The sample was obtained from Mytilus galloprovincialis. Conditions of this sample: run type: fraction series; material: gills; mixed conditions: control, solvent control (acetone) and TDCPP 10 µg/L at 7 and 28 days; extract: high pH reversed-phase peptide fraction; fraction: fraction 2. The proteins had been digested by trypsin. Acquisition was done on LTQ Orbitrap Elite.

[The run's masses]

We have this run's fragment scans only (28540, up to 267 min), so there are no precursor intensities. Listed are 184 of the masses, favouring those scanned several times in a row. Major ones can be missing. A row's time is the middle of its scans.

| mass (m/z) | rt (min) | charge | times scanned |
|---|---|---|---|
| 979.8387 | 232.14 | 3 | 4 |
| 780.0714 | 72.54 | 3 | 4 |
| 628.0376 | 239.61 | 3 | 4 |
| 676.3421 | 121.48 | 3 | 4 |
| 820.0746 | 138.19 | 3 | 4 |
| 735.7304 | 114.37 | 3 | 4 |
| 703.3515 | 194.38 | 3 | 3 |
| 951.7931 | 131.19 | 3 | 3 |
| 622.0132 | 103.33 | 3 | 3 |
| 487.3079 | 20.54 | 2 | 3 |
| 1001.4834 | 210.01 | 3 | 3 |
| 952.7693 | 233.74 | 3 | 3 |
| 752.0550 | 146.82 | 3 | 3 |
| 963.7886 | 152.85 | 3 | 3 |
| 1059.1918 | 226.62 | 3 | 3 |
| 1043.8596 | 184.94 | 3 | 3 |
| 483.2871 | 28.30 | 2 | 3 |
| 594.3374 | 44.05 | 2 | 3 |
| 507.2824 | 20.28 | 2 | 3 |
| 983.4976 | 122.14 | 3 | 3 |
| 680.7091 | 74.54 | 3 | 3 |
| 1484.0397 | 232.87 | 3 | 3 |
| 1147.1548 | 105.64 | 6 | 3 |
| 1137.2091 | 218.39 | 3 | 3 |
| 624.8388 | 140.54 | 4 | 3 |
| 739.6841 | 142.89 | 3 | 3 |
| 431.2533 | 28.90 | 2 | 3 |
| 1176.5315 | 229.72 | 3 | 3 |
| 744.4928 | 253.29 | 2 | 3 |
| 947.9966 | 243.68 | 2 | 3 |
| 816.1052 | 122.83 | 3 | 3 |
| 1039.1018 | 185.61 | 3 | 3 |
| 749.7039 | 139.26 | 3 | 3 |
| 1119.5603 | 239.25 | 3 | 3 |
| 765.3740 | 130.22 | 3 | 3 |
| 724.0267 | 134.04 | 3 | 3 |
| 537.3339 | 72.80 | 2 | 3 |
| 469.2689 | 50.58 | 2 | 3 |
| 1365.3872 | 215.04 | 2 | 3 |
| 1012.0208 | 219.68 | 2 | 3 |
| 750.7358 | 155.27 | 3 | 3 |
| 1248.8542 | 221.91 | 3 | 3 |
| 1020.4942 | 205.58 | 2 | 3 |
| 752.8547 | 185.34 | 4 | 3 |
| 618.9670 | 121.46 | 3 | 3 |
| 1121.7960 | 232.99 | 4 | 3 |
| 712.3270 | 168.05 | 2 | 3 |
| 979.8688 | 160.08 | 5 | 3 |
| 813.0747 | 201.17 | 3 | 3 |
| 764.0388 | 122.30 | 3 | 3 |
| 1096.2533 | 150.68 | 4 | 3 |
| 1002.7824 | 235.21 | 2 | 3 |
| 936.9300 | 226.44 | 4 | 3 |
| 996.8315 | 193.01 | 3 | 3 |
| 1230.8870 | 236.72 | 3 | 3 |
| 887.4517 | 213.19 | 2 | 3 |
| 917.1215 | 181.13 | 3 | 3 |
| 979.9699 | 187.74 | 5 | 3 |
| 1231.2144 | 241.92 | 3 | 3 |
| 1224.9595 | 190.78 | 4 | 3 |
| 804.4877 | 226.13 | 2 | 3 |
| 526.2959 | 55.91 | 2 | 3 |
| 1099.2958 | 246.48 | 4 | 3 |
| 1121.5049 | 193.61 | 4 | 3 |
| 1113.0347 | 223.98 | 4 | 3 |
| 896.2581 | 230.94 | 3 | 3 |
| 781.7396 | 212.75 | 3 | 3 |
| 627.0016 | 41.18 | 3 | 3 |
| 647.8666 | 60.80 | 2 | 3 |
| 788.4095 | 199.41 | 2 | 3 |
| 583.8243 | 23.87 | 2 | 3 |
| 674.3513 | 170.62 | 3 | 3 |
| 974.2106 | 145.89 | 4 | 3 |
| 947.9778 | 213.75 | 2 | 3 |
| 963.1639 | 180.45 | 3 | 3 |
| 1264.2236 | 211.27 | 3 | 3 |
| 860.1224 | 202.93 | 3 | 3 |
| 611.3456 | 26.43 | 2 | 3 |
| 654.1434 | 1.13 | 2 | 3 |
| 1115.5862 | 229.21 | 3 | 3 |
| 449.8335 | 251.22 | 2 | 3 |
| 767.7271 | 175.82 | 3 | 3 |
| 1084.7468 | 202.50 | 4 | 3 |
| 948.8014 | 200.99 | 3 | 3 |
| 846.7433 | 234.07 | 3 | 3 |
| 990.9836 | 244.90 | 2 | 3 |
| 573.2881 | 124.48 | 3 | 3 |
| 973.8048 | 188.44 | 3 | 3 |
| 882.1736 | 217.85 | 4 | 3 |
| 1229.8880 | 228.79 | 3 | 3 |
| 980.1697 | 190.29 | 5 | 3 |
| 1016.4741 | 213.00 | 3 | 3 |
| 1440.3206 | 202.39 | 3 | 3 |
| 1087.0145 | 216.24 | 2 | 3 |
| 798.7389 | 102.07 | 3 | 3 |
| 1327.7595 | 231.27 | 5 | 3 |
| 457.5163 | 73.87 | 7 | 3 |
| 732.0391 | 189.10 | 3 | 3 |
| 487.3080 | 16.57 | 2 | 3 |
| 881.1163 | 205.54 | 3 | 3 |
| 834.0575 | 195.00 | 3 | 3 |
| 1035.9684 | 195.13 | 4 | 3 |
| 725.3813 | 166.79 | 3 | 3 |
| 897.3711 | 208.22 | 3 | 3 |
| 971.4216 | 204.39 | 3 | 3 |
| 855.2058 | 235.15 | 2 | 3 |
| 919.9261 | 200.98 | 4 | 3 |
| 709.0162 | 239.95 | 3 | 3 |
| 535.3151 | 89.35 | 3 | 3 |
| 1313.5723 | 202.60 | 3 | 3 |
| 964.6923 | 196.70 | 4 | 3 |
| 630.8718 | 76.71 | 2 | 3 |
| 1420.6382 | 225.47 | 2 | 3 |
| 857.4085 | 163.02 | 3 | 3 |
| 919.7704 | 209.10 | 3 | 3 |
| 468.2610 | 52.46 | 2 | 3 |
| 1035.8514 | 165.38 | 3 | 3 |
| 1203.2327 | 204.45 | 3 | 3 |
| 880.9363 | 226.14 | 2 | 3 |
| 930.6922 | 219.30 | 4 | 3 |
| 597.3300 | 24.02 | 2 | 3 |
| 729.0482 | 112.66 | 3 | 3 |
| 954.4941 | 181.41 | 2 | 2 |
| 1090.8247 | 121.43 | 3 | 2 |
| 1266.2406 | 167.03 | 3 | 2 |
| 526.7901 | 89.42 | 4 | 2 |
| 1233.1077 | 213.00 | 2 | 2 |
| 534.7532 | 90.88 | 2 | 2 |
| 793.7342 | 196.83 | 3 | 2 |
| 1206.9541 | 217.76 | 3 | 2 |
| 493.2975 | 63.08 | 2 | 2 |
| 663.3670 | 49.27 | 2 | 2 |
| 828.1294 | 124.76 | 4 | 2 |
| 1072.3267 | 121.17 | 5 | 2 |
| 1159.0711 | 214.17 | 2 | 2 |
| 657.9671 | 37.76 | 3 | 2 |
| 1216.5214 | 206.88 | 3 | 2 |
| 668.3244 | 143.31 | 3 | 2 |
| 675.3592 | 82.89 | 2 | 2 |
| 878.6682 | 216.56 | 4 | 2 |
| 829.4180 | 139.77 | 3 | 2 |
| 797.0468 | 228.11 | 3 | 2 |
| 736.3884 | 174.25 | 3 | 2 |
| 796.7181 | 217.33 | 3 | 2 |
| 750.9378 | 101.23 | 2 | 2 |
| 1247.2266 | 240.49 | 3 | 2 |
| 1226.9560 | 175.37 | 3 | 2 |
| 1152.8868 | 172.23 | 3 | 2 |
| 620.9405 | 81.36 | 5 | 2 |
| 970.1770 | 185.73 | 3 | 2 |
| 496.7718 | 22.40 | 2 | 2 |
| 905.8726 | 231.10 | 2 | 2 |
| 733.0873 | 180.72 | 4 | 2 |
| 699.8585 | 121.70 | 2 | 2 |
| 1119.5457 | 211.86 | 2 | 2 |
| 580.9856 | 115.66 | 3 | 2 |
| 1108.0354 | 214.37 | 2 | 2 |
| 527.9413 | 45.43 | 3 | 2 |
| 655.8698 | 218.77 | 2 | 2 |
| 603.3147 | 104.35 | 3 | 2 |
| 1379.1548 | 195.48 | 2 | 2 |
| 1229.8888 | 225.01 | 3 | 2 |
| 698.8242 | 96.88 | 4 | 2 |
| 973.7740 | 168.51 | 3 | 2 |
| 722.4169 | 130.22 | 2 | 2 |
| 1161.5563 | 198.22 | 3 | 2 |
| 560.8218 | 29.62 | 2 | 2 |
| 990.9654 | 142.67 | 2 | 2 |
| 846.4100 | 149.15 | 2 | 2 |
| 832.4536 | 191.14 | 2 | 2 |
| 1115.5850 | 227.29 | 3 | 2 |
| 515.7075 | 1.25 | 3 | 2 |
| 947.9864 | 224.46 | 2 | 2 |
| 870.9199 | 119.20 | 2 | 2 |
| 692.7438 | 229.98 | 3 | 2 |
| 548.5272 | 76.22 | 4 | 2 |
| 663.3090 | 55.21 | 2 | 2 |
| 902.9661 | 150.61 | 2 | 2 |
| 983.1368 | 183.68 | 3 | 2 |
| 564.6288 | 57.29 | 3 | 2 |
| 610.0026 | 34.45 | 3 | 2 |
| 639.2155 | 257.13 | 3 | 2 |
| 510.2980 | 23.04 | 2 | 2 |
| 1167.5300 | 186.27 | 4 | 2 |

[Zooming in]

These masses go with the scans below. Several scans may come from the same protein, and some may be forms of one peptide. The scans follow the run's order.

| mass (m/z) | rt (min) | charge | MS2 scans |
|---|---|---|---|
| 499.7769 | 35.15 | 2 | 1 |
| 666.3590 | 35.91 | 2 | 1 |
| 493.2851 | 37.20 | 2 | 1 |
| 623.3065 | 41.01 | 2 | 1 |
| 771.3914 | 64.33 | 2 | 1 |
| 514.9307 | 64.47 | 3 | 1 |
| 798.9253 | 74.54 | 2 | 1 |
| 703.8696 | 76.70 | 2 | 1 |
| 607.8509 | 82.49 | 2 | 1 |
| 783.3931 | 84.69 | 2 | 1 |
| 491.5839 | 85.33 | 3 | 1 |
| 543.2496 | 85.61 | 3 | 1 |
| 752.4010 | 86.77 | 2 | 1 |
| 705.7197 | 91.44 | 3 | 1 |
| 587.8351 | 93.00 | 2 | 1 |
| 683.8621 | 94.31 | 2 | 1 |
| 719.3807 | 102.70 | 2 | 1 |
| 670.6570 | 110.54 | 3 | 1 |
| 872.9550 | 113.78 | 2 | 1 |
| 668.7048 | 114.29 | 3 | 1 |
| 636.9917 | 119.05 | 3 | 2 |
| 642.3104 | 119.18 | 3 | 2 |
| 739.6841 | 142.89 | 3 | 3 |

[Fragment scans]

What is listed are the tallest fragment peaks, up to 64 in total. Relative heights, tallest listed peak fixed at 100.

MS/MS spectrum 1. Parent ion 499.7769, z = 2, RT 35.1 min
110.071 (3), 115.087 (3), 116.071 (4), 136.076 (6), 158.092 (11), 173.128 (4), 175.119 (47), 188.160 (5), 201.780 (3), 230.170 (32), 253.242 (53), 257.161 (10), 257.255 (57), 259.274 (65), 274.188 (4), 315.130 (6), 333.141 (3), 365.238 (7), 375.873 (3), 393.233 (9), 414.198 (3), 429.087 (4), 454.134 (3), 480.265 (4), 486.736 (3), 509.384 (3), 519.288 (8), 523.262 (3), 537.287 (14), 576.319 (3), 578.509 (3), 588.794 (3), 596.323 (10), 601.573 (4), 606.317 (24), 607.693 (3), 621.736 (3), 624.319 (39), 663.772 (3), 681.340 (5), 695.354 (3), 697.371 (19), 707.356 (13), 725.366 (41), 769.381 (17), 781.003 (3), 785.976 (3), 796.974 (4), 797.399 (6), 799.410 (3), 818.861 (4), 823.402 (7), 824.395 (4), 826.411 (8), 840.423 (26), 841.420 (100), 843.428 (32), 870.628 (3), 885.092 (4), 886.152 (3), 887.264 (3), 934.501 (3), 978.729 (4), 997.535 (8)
Candidate: [+229.1629]-YSGSTVR, 0.98
Identified fragments: 175.119 y1 | 725.366 b5 | 624.319 b4 | 230.170 intact tag | 606.317 y6 | 697.371 a5 | 537.287 b3 | 707.356 b5-H2O | 158.092 y1-NH3 | 596.323 a4 | 257.161 y2-NH3 | 393.233 b1 | 519.288 y5 | 365.238 a1 | 136.076 imm Y | 480.265 b2 | 274.188 y2 | 333.141 int(SGST)

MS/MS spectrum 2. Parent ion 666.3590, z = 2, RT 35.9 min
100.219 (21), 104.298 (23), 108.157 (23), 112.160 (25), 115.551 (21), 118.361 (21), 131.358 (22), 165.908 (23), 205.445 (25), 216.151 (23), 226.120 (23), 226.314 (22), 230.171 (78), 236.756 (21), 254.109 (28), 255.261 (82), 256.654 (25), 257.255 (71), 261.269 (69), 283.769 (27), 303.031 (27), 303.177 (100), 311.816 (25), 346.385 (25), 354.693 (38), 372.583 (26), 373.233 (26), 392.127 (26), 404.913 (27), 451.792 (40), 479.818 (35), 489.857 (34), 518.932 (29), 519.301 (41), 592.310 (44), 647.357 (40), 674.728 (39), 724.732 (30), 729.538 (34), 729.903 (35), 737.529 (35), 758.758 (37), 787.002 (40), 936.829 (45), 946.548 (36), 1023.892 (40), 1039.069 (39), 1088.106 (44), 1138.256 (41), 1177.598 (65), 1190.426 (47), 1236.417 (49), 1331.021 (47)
Candidate: [+229.1629]-TSTQPAVDQR, 0.35
Identified fragments: 303.177 y2 | 230.171 intact tag | 519.301 b3 | 647.357 b4

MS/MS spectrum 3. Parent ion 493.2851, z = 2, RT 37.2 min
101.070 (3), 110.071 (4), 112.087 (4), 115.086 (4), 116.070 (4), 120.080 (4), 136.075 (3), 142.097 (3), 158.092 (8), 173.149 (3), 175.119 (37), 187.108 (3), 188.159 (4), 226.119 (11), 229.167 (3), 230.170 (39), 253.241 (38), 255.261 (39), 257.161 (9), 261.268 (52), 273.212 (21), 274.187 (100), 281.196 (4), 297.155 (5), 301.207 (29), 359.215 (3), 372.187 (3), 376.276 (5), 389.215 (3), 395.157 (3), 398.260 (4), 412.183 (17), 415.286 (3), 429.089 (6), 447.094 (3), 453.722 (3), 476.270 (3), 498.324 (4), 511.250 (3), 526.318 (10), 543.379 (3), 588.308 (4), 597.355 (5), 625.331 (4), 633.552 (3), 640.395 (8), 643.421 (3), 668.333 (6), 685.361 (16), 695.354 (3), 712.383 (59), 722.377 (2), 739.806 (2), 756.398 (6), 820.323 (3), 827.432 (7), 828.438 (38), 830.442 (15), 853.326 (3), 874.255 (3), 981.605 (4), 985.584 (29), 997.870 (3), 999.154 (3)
Candidate: [+229.1629]-APQADVR, 0.85
Identified fragments: 274.187 y2 | 712.383 b5 | 230.170 intact tag | 175.119 y1 | 301.207 b1 | 273.212 a1 | 412.183 int(PQAD) | 685.361 y6 | 226.119 int(PQ) | 526.318 b3 | 257.161 y2-NH3 | 158.092 y1-NH3 | 668.333 y6-NH3 | 597.355 b4 | 297.155 int(PQA) | 112.087 imm R-NH3 | 498.324 a3 | 588.308 y5 | 398.260 b2 | 372.187 y3-NH3 | 101.070 imm Q | 695.354 b5-NH3 | 389.215 y3 | 511.250 int(PQADV)

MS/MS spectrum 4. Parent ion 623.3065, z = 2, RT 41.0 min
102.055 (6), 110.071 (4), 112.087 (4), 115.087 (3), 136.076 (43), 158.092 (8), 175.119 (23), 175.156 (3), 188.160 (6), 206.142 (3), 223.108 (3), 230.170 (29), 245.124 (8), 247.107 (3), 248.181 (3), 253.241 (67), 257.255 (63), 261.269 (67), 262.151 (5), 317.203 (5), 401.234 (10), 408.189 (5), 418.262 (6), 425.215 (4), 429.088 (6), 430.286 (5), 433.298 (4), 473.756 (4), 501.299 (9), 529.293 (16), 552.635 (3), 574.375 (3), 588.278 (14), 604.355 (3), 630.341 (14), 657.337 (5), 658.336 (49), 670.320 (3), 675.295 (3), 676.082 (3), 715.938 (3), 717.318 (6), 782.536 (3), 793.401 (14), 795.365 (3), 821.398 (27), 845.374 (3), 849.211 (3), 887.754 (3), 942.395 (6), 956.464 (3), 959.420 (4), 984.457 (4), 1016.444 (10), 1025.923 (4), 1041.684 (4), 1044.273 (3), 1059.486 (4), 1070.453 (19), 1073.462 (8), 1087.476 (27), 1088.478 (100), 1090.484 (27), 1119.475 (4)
Candidate: [+229.1629]-GNQEYYSR, 0.99
Identified fragments: 658.336 b4 | 136.076 imm Y | 230.170 intact tag | 821.398 b5 | 175.119 y1 | 529.293 b3 | 630.341 a4 | 793.401 a5 | 588.278 y4 | 401.234 b2 | 501.299 a3 | 245.124 y2-NH3 | 158.092 y1-NH3 | 942.395 y7-NH3 | 717.318 y5 | 102.055 imm E | 262.151 y2 | 408.189 y3-NH3 | 425.215 y3 | 959.420 y7 | 112.087 imm R-NH3 | 984.457 b6 | 956.464 a6 | 845.374 y6

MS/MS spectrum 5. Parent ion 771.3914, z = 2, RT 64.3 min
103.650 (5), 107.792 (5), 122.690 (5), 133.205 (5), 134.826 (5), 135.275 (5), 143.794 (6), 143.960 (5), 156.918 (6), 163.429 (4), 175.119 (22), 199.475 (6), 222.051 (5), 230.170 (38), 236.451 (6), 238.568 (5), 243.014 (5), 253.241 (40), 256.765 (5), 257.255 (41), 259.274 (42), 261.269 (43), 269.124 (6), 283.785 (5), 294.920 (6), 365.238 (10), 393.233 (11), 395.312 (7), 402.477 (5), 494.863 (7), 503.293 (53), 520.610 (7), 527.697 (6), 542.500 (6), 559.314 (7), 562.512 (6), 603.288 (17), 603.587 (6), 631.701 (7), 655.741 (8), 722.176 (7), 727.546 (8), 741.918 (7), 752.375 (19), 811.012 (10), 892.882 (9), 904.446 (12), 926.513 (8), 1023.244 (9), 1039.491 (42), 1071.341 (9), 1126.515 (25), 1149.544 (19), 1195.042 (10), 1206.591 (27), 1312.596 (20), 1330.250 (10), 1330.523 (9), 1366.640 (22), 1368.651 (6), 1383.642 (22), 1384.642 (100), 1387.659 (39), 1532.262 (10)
Candidate: [+229.1629]-YGSTNTADSLQR, 0.99
Identified fragments: 503.293 y4 | 1039.491 b8 | 230.170 intact tag | 1126.515 b9 | 175.119 y1 | 1149.544 y11 | 752.375 b5 | 904.446 y8 | 393.233 b1 | 365.238 a1

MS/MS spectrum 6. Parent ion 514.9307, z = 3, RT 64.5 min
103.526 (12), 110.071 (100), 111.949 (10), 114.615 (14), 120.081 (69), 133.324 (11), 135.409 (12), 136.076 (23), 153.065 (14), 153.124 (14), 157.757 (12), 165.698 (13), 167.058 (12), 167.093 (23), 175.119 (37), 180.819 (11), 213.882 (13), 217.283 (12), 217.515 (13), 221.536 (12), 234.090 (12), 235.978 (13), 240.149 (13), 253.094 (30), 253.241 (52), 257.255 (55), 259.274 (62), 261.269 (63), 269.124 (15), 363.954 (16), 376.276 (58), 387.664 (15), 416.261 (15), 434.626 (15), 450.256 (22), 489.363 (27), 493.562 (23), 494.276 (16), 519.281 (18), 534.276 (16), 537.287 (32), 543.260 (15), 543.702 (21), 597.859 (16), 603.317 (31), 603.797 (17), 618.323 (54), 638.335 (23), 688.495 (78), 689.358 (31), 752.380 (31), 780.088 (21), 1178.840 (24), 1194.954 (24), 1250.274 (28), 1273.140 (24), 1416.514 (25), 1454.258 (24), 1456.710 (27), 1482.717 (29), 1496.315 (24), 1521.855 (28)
Candidate: [+229.1629]-YGSTNTADSLQR picked at isotope +1, 0.99
Identified fragments: 618.323 y5 | 175.119 y1 | 537.287 b3 | 752.380 b5 | 689.358 y6 | 638.335 b4 | 136.076 imm Y | 450.256 b2 | 519.281 b3-H2O | 416.261 y3

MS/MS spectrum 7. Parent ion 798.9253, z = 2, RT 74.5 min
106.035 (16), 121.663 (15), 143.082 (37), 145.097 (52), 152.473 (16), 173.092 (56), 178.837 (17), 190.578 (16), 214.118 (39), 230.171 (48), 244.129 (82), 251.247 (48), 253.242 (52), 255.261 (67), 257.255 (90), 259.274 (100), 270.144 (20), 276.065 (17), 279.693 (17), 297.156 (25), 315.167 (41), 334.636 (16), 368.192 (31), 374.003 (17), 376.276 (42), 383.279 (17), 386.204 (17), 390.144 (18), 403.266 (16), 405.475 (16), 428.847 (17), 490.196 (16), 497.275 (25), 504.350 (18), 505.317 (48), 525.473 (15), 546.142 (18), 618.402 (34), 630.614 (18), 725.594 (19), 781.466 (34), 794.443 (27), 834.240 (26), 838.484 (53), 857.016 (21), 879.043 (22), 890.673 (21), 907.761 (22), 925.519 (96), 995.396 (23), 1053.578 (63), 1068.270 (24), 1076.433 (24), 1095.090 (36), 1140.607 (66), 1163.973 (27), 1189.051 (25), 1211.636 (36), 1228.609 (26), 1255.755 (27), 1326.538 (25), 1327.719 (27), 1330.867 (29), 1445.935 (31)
Candidate: TAAAAASQSGYLEK[+229.1629], 0.99
Identified fragments: 925.519 y6 | 244.129 b3 | 1140.607 y8 | 1053.578 y7 | 173.092 b2 | 838.484 y5 | 145.097 a2 | 505.317 y2 | 230.171 intact tag | 376.276 y1 | 315.167 b4 | 214.118 int(AAA) | 1211.636 y9 | 618.402 y3 | 781.466 y4 | 368.192 b5-H2O | 297.156 b4-H2O | 386.204 b5

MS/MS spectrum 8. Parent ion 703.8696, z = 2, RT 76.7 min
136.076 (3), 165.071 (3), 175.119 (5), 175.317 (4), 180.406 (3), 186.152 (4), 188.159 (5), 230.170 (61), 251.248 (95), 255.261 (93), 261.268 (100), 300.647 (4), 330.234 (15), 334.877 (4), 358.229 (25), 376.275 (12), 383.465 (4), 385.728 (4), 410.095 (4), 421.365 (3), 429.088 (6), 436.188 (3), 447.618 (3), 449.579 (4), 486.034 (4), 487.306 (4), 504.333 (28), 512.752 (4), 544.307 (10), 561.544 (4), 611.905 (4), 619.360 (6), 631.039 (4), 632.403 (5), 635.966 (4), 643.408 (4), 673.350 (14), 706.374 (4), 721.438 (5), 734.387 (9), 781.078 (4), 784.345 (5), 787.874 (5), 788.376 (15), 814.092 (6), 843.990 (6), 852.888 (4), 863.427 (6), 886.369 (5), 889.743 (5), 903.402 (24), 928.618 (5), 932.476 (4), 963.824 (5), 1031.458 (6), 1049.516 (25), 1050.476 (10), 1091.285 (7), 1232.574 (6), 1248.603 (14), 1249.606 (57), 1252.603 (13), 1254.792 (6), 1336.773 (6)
Candidate: [+229.1629]-QWEDDQK[+229.1629], 0.99
Identified fragments: 230.170 intact tag | 504.333 y2 | 358.229 b1 | 1049.516 y6 | 903.402 b5 | 788.376 b4 | 330.234 a1 | 673.350 b3 | 376.275 y1 | 544.307 b2 | 734.387 y4 | 619.360 y3 | 863.427 y5 | 1031.458 b6 | 886.369 b5-NH3 | 487.306 y2-NH3

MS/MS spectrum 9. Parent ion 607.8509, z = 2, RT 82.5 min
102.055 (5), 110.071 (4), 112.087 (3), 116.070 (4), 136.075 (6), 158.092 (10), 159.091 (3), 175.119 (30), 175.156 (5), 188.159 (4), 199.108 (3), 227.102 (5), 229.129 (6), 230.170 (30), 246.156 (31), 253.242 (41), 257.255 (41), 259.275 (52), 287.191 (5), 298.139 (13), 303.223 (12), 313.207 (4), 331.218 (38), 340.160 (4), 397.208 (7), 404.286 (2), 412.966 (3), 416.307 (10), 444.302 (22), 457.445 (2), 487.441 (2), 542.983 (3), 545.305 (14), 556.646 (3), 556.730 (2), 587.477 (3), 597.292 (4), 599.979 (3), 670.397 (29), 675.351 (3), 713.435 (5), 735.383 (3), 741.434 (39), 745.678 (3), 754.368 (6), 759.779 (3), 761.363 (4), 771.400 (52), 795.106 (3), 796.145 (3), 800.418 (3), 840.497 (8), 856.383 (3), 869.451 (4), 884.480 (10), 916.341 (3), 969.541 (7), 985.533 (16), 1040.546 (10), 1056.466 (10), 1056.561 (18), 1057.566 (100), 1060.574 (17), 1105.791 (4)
Candidate: [+229.1629]-TIPEAVEAR, 0.99
Identified fragments: 771.400 y7 | 741.434 b5 | 331.218 b1 | 246.156 y2 | 175.119 y1 | 230.170 intact tag | 670.397 b4 | 444.302 b2 | 545.305 y5 | 298.139 int(PEA) | 303.223 a1 | 416.307 a2 | 158.092 y1-NH3 | 884.480 y8 | 840.497 b6 | 969.541 b7 | 397.208 int(PEAV) | 754.368 y7-NH3 | 229.129 y2-NH3 | 713.435 a5 | 227.102 int(PE) | 102.055 imm E | 597.292 int(PEAVEA) | 112.087 imm R-NH3 | 199.108 int(PE-CO)

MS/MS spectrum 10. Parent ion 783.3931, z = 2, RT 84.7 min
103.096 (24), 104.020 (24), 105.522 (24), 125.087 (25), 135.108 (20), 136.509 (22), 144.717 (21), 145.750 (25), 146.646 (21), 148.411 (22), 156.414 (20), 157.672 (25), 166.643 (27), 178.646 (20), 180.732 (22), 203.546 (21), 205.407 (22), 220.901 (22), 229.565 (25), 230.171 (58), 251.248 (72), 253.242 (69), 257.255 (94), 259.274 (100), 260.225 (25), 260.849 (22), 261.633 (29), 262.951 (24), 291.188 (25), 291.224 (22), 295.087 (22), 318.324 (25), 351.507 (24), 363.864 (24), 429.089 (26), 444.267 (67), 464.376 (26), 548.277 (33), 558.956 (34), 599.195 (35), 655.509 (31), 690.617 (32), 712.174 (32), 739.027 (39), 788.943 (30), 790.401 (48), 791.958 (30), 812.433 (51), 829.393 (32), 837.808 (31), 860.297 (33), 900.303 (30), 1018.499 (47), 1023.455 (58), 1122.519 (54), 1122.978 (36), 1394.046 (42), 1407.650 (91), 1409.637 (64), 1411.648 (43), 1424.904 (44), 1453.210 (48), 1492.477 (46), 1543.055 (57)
Candidate: [+229.1629]-VDVSC[+57.0215]VEGQTSR, 0.70
Identified fragments: 444.267 b2 | 230.171 intact tag | 1023.455 y9 | 1122.519 y10 | 790.401 b5 | 1018.499 b7 | 548.277 y5

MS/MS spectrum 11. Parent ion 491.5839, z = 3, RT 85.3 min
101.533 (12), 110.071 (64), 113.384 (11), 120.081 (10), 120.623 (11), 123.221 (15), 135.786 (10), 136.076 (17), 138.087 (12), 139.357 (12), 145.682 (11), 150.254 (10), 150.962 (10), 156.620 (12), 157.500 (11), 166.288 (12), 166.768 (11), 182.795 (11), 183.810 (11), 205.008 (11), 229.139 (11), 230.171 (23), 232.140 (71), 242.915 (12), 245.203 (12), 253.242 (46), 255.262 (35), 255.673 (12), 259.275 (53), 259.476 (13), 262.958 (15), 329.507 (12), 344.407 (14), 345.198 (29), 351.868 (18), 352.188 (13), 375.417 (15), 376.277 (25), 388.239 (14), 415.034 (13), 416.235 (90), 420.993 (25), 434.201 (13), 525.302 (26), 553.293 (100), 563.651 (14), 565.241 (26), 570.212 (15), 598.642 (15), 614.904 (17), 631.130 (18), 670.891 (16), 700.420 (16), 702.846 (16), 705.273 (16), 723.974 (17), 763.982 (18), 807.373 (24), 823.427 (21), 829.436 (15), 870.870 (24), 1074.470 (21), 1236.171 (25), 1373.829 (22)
Candidate: [+229.1629]-DAHLELMSDGR, 0.99
Identified fragments: 553.293 b3 | 416.235 b2 | 232.140 y2 | 110.071 imm H | 345.198 b1 | 525.302 a3 | 565.241 y5 | 807.373 y7 | 230.171 intact tag | 388.239 a2 | 434.201 y4

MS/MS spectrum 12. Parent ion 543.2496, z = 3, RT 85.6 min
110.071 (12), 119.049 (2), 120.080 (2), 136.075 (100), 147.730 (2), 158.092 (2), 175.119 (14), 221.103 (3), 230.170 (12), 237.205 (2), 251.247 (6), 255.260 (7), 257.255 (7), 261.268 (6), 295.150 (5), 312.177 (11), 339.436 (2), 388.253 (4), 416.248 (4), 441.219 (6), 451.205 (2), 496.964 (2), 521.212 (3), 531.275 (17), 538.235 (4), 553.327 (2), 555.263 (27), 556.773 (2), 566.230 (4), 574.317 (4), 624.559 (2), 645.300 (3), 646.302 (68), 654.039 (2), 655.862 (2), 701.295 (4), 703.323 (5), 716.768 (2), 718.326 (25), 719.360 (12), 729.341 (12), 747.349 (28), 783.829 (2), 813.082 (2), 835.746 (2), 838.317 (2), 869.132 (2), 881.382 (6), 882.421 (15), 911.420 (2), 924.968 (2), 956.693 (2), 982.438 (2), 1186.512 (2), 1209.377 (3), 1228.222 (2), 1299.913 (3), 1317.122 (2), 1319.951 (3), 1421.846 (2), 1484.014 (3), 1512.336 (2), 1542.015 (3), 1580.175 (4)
Candidate: [+229.1629]-WDDTYYNEHR, 0.99
Identified fragments: 136.075 imm Y | 646.302 b3 | 747.349 b4 | 555.263 y4 | 718.326 y5 | 531.275 b2 | 175.119 y1 | 230.170 intact tag | 729.341 b4-H2O | 110.071 imm H | 312.177 y2 | 881.382 y6 | 441.219 y3 | 295.150 y2-NH3 | 538.235 y4-NH3 | 416.248 b1 | 701.295 y5-NH3 | 388.253 a1 | 982.438 y7 | 158.092 y1-NH3

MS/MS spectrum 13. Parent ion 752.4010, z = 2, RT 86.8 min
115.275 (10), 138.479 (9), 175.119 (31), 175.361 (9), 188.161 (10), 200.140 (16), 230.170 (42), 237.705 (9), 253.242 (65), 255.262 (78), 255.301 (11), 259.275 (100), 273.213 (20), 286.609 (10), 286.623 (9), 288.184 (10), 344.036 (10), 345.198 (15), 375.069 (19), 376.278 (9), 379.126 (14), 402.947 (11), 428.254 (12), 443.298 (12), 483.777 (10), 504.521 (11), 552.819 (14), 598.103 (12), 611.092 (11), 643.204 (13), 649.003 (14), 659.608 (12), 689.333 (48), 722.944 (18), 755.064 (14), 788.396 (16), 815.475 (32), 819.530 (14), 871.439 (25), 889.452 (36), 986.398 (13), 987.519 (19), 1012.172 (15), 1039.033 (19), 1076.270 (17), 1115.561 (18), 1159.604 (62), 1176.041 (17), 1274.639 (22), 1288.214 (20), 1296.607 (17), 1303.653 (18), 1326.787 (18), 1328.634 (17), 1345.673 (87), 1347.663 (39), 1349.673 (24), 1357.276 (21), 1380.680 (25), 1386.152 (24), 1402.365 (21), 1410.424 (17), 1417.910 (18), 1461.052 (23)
Candidate: [+229.1629]-DATGDVTINVNR, 0.99
Identified fragments: 1159.604 y11 | 689.333 b5 | 230.170 intact tag | 889.452 b7 | 815.475 y7 | 175.119 y1 | 871.439 b7-H2O | 987.519 y9 | 788.396 b6 | 345.198 b1

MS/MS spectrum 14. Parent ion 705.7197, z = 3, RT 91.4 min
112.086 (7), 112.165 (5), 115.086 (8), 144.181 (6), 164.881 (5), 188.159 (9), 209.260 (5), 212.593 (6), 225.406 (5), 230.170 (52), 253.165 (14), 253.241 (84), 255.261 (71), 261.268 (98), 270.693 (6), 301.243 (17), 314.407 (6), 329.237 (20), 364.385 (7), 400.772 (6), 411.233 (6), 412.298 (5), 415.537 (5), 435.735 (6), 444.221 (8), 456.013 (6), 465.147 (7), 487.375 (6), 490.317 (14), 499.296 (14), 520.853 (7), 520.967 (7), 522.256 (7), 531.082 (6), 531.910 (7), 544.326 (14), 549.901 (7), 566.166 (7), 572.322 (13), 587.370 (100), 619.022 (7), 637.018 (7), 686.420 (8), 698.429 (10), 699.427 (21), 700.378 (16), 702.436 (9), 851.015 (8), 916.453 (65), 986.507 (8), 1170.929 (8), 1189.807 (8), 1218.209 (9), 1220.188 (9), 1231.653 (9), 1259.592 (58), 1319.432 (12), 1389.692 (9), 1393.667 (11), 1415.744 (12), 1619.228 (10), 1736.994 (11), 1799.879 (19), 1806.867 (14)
Candidate: [+229.1629]-VNEQTDVEDIRPGGK[+229.1629], 0.99
Identified fragments: 587.370 y4 | 916.453 b6 | 1259.592 b9 | 230.170 intact tag | 329.237 b1 | 301.243 a1 | 700.378 b4 | 490.317 y3 | 544.326 a3 | 572.322 b3 | 112.086 imm R-NH3

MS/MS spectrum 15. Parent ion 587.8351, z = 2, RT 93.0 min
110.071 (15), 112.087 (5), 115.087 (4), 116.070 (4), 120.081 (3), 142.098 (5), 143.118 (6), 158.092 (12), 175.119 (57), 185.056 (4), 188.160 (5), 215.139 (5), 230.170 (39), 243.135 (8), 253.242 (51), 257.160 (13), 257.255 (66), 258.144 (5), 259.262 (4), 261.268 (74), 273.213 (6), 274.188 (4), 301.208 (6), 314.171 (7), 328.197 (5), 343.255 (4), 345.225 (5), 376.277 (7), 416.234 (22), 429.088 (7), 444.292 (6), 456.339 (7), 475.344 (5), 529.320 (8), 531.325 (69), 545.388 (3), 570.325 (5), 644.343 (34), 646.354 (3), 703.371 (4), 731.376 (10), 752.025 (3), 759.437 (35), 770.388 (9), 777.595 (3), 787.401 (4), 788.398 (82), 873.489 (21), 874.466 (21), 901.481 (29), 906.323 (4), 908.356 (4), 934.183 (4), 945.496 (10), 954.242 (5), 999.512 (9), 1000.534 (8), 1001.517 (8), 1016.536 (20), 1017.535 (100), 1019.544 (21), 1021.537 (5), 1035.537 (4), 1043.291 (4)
Candidate: [+229.1629]-ADIDSGLVR, 0.99
Identified fragments: 788.398 b6 | 531.325 y5 | 175.119 y1 | 230.170 intact tag | 759.437 y7 | 644.343 b4 | 901.481 b7 | 416.234 b2 | 874.466 y8 | 873.489 a7 | 257.160 y2-NH3 | 158.092 y1-NH3 | 731.376 b5 | 770.388 b6-H2O | 529.320 b3 | 444.292 y4 | 273.213 a1 | 301.208 b1 | 258.144 int(SGL) | 112.087 imm R-NH3 | 274.188 y2 | 646.354 y6

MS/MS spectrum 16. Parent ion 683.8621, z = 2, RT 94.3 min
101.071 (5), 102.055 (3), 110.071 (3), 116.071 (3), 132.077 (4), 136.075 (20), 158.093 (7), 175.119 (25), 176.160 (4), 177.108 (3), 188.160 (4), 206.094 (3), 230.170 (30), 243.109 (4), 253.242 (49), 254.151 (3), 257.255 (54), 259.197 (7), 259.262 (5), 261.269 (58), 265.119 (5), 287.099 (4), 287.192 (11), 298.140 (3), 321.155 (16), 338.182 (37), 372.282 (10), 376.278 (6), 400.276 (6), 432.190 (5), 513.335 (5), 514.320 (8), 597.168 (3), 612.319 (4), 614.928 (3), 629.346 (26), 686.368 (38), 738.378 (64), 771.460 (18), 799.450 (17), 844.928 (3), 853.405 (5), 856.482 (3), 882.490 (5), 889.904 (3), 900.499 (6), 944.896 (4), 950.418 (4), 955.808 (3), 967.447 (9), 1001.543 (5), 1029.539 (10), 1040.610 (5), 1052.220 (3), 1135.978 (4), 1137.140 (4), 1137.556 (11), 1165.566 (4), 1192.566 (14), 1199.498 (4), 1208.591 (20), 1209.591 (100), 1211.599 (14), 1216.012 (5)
Candidate: [+229.1629]-GINDGLTEYR, 0.99
Identified fragments: 738.378 y6 | 686.368 b5 | 338.182 y2 | 230.170 intact tag | 629.346 b4 | 175.119 y1 | 136.075 imm Y | 771.460 a6 | 799.450 b6 | 321.155 y2-NH3 | 287.192 b1 | 1029.539 b8 | 372.282 a2 | 967.447 y8 | 514.320 b3 | 158.093 y1-NH3 | 259.197 a1 | 900.499 b7 | 400.276 b2 | 1001.543 a8 | 853.405 y7 | 882.490 b7-H2O | 950.418 y8-NH3 | 612.319 b4-NH3 | 287.099 int(NDG) | 102.055 imm E

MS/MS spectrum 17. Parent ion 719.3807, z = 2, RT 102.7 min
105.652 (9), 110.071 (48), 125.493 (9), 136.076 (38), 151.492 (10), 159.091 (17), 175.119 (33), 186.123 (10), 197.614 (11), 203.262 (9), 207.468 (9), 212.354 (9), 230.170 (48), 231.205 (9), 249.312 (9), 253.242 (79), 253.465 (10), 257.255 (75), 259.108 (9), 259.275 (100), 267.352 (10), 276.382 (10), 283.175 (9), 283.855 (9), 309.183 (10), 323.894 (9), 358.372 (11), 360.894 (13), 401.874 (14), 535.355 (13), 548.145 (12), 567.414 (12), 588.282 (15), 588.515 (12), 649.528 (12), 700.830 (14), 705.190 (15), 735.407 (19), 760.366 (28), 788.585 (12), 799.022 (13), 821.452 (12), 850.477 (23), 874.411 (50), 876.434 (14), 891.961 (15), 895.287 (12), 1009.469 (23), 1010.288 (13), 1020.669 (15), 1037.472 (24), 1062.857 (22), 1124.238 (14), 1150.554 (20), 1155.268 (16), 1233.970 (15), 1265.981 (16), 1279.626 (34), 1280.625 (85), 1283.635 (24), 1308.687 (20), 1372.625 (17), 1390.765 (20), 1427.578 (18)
Candidate: [+229.1629]-NEDATNYILR, 0.98
Identified fragments: 874.411 b6 | 230.170 intact tag | 136.076 imm Y | 175.119 y1 | 760.366 b5 | 1037.472 b7 | 850.477 y7 | 1150.554 b8 | 588.282 b3

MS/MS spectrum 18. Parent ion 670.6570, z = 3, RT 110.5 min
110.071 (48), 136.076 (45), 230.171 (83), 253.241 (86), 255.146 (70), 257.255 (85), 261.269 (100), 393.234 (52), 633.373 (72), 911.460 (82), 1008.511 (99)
Candidate: [+229.1629]-YHNDENPYDYVVPR, 0.90
Identified fragments: 1008.511 y8 | 230.171 intact tag | 911.460 y7 | 633.373 y5 | 255.146 y2-NH3 | 393.234 b1 | 110.071 imm H | 136.076 imm Y

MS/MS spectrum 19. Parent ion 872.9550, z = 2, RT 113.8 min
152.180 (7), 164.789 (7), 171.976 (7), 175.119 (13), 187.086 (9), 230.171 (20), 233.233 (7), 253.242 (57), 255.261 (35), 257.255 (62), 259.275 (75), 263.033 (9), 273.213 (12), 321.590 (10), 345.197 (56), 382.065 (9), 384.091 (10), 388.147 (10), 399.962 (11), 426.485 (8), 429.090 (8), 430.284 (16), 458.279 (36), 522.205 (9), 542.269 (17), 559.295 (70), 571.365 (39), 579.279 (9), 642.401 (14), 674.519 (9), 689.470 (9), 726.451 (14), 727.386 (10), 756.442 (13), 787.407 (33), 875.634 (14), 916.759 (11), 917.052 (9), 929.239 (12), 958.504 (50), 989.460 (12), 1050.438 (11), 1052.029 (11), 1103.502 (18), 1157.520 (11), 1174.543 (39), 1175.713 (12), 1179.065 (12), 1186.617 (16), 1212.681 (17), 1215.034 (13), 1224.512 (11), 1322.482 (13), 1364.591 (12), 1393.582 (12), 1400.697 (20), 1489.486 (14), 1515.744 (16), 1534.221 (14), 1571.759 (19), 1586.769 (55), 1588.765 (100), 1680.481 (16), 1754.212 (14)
Candidate: [+229.1629]-DLLANSDIDNGNVR, 0.99
Identified fragments: 559.295 y5 | 345.197 b1 | 958.504 b7 | 1174.543 y11 | 571.365 b3 | 458.279 b2 | 787.407 y7 | 1400.697 y13 | 230.171 intact tag | 1103.502 y10 | 542.269 y5-NH3 | 1186.617 b9 | 430.284 a2 | 642.401 b4 | 175.119 y1 | 756.442 b5 | 989.460 y9 | 1157.520 y11-NH3 | 388.147 int(ANSD)

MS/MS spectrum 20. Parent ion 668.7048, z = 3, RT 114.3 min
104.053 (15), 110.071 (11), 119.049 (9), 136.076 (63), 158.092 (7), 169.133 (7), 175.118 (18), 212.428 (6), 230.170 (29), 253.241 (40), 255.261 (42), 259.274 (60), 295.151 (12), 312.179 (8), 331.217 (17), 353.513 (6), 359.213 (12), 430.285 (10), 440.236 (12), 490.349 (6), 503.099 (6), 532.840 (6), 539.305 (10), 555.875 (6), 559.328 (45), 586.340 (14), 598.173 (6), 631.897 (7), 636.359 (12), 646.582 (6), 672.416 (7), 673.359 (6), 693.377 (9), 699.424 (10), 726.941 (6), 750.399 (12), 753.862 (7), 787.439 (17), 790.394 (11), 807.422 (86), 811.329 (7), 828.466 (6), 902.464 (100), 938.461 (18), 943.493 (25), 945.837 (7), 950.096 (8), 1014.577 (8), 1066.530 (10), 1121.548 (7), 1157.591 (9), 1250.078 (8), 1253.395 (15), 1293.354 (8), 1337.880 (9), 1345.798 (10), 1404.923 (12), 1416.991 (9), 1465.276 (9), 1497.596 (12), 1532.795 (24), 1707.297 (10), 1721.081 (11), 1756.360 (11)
Candidate: [+229.1629]-EIGGLEDVDDTVK[+229.1629]R, 0.90
Identified fragments: 230.170 intact tag | 943.493 b7 | 175.118 y1 | 331.217 a1 | 586.340 b4 | 359.213 b1 | 699.424 b5 | 1157.591 b9 | 158.092 y1-NH3 | 828.466 b6
Another precursor seems to contribute: [+229.1629]-TVELDDYMGGGPVQHR (3+), giving 312.179 y2 | 430.285 b2 | 440.236 y3 | 539.305 y4 | 559.328 b3 | 636.359 y5 | 672.416 b4 | 693.377 y6 | 750.399 y7 | 787.439 b5 | 807.422 y8 | 902.464 b6 | 938.461 y9

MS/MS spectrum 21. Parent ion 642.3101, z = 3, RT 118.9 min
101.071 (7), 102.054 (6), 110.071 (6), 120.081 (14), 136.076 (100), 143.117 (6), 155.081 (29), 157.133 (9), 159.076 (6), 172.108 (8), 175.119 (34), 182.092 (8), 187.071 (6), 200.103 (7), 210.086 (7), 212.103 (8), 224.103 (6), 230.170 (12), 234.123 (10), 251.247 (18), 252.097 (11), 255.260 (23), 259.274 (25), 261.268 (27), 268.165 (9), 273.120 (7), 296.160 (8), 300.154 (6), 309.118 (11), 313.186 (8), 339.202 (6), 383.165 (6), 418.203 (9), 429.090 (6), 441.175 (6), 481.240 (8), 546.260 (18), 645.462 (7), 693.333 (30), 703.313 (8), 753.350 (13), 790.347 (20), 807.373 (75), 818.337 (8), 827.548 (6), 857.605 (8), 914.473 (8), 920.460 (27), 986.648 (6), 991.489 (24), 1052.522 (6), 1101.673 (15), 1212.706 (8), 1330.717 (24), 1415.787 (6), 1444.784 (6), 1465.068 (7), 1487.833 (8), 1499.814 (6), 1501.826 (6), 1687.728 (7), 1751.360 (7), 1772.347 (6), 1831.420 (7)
Candidate: QALADSAGGYAINFQQDR, 0.99
Identified fragments: 136.076 imm Y | 807.373 y6 | 175.119 y1 | 693.333 y5 | 920.460 y7 | 991.489 y8 | 790.347 y6-NH3 | 546.260 y4 | 120.081 imm F | 753.350 b9-H2O | 418.203 y3 | 313.186 b3 | 172.108 a2 | 296.160 b3-NH3 | 182.092 b2-H2O | 481.240 b5-H2O | 200.103 b2 | 101.071 a1 | 273.120 y2-NH3 | 159.076 int(SA) | 187.071 int(AD) | 300.154 int(LAD)

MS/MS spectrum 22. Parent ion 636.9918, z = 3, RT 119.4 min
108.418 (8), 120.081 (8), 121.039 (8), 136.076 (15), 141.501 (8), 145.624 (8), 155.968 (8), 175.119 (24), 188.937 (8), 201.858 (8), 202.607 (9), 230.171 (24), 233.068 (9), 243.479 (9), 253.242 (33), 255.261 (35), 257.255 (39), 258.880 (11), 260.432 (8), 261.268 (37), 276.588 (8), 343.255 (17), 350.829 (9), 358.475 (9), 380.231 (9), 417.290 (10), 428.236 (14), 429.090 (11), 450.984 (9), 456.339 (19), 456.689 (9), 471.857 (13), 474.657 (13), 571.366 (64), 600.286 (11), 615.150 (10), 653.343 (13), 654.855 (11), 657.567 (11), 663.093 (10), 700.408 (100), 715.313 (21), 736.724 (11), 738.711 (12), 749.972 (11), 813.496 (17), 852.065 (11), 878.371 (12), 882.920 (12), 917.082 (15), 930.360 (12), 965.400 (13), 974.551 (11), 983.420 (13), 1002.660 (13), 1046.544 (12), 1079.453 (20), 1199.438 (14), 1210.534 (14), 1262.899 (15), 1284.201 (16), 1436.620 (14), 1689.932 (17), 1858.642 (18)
Candidate: [+229.1629]-LIDELNSYDGDNRR, 0.90
Identified fragments: 700.408 b4 | 571.366 b3 | 230.171 intact tag | 175.119 y1 | 715.313 y6-NH3 | 1079.453 y9-NH3 | 456.339 b2 | 343.255 b1 | 813.496 b5 | 136.076 imm Y | 428.236 y3-NH3 | 965.400 y8-NH3 | 878.371 y7-NH3 | 600.286 y5-NH3

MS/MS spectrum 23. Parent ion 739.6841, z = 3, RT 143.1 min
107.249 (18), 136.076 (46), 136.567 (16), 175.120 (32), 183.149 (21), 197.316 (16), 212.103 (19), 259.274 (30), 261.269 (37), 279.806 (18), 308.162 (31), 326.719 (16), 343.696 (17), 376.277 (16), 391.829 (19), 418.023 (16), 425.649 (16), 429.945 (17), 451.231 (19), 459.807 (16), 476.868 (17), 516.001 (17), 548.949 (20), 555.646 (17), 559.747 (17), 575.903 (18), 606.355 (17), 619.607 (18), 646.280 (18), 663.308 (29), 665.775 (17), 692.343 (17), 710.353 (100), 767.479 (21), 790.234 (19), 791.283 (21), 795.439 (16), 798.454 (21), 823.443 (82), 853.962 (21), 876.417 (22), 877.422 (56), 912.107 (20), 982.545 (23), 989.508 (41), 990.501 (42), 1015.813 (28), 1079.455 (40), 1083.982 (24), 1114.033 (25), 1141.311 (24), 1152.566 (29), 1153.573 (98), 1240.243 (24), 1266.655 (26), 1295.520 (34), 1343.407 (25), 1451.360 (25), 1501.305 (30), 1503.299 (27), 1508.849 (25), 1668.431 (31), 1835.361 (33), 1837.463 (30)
Candidate: [+229.1629]-YSETLVSEMNVEDC[+57.0215]GVR, 0.90
Identified fragments: 710.353 b4 | 823.443 b5 | 136.076 imm Y | 1079.455 y9 | 1295.520 y11 | 175.120 y1 | 692.343 b4-H2O | 795.439 a5

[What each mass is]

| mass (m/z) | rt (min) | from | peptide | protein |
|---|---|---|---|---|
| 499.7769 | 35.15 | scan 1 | [+229.1629]-YSGSTVR | Collagen, type VI, alpha (A0A8B6H779) |
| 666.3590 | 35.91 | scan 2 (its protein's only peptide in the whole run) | [+229.1629]-TSTQPAVDQR (only a guess) | Bromo domain-containing protein (A0A8B6E4H6), if the peptide is right (rests on one peptide) |
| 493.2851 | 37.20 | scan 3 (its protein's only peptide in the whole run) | [+229.1629]-APQADVR | EF-hand domain-containing protein (A0A8B6GG28) (rests on one peptide) |
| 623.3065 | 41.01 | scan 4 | [+229.1629]-GNQEYYSR | Tight junction protein 1 (A0A8B6EJM4) |
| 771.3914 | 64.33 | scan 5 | [+229.1629]-YGSTNTADSLQR | Collagen, type VI, alpha (A0A8B6H779) |
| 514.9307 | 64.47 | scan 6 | [+229.1629]-YGSTNTADSLQR picked at isotope +1 | Collagen, type VI, alpha (A0A8B6H779) |
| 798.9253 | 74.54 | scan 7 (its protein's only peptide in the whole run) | TAAAAASQSGYLEK[+229.1629] | Sulfide:quinone oxidoreductase, mitochondrial (A0A8B6HA03) (rests on one peptide) |
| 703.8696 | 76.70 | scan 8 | [+229.1629]-QWEDDQK[+229.1629] | Cilia- and flagella-associated protein 97 (A0A8B6G465) |
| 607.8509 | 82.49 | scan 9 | [+229.1629]-TIPEAVEAR | Collagen, type VI, alpha (A0A8B6H779) |
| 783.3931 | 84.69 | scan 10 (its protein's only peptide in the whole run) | [+229.1629]-VDVSC[+57.0215]VEGQTSR (uncertain) | Nephrocystin-4 (A0A8B6CNR5), if the peptide is right (rests on one peptide) |
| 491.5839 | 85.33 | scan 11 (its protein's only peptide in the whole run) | [+229.1629]-DAHLELMSDGR | aralkylamine N-acetyltransferase (A0A8B6CE05) (rests on one peptide) |
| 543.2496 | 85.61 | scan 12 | [+229.1629]-WDDTYYNEHR | Cilia- and flagella-associated protein 97 (A0A8B6G465) |
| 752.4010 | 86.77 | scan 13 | [+229.1629]-DATGDVTINVNR | Protocadherin Fat 4 (A0A8B6C553) |
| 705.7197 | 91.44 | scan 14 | [+229.1629]-VNEQTDVEDIRPGGK[+229.1629] | Uncharacterized protein (A0A8B6DM52) |
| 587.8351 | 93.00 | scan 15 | [+229.1629]-ADIDSGLVR | Collagen, type VI, alpha (A0A8B6H779) |
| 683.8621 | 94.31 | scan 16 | [+229.1629]-GINDGLTEYR | CD109 antigen (A0A8B6GYA0) |
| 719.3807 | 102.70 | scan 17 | [+229.1629]-NEDATNYILR | Protocadherin Fat 4 (A0A8B6C553) |
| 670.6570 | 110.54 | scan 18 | [+229.1629]-YHNDENPYDYVVPR | Tight junction protein 1 (A0A8B6EJM4) |
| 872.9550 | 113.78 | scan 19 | [+229.1629]-DLLANSDIDNGNVR | Collagen, type VI, alpha (A0A8B6H779) |
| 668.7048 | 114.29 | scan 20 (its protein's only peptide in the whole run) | [+229.1629]-EIGGLEDVDDTVK[+229.1629]R | Small ribosomal subunit protein uS15m (A0A8B6ESK3) (rests on one peptide) |
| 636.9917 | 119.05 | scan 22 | [+229.1629]-LIDELNSYDGDNRR | CD109 antigen (A0A8B6GYA0) |
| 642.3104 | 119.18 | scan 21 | QALADSAGGYAINFQQDR | Galectin (A0A8B6G7F6) |
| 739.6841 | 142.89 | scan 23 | [+229.1629]-YSETLVSEMNVEDC[+57.0215]GVR | Collagen, type VI, alpha (A0A8B6H779) |

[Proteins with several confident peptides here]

- Scans 1, 5, 6, 9, 15, 19 and 23: 6 peptides of Collagen, type VI, alpha (MGAL_10B022863, A0A8B6H779). These scans cover residues 267-275, 2574-2585, 2940-2946, 4326-4334, 4434-4447 and 5611-5627 of its 6443 residues.
- Scans 4 and 18: 2 peptides of Tight junction protein 1 (MGAL_10B072246, A0A8B6EJM4). These scans cover residues 586-599 and 658-665 of its 877 residues.
- Scans 8 and 12: 2 peptides of Cilia- and flagella-associated protein 97 (MGAL_10B037556, A0A8B6G465). These scans cover residues 20-29 and 137-143 of its 207 residues.
- Scans 13 and 17: 2 peptides of Protocadherin Fat 4 (MGAL_10B050667, A0A8B6C553). These scans cover residues 1388-1399 and 1474-1483 of its 2999 residues.
- Scans 16 and 22: 2 peptides of CD109 antigen (MGAL_10B009140, A0A8B6GYA0). These scans cover residues 615-638 of its 1589 residues.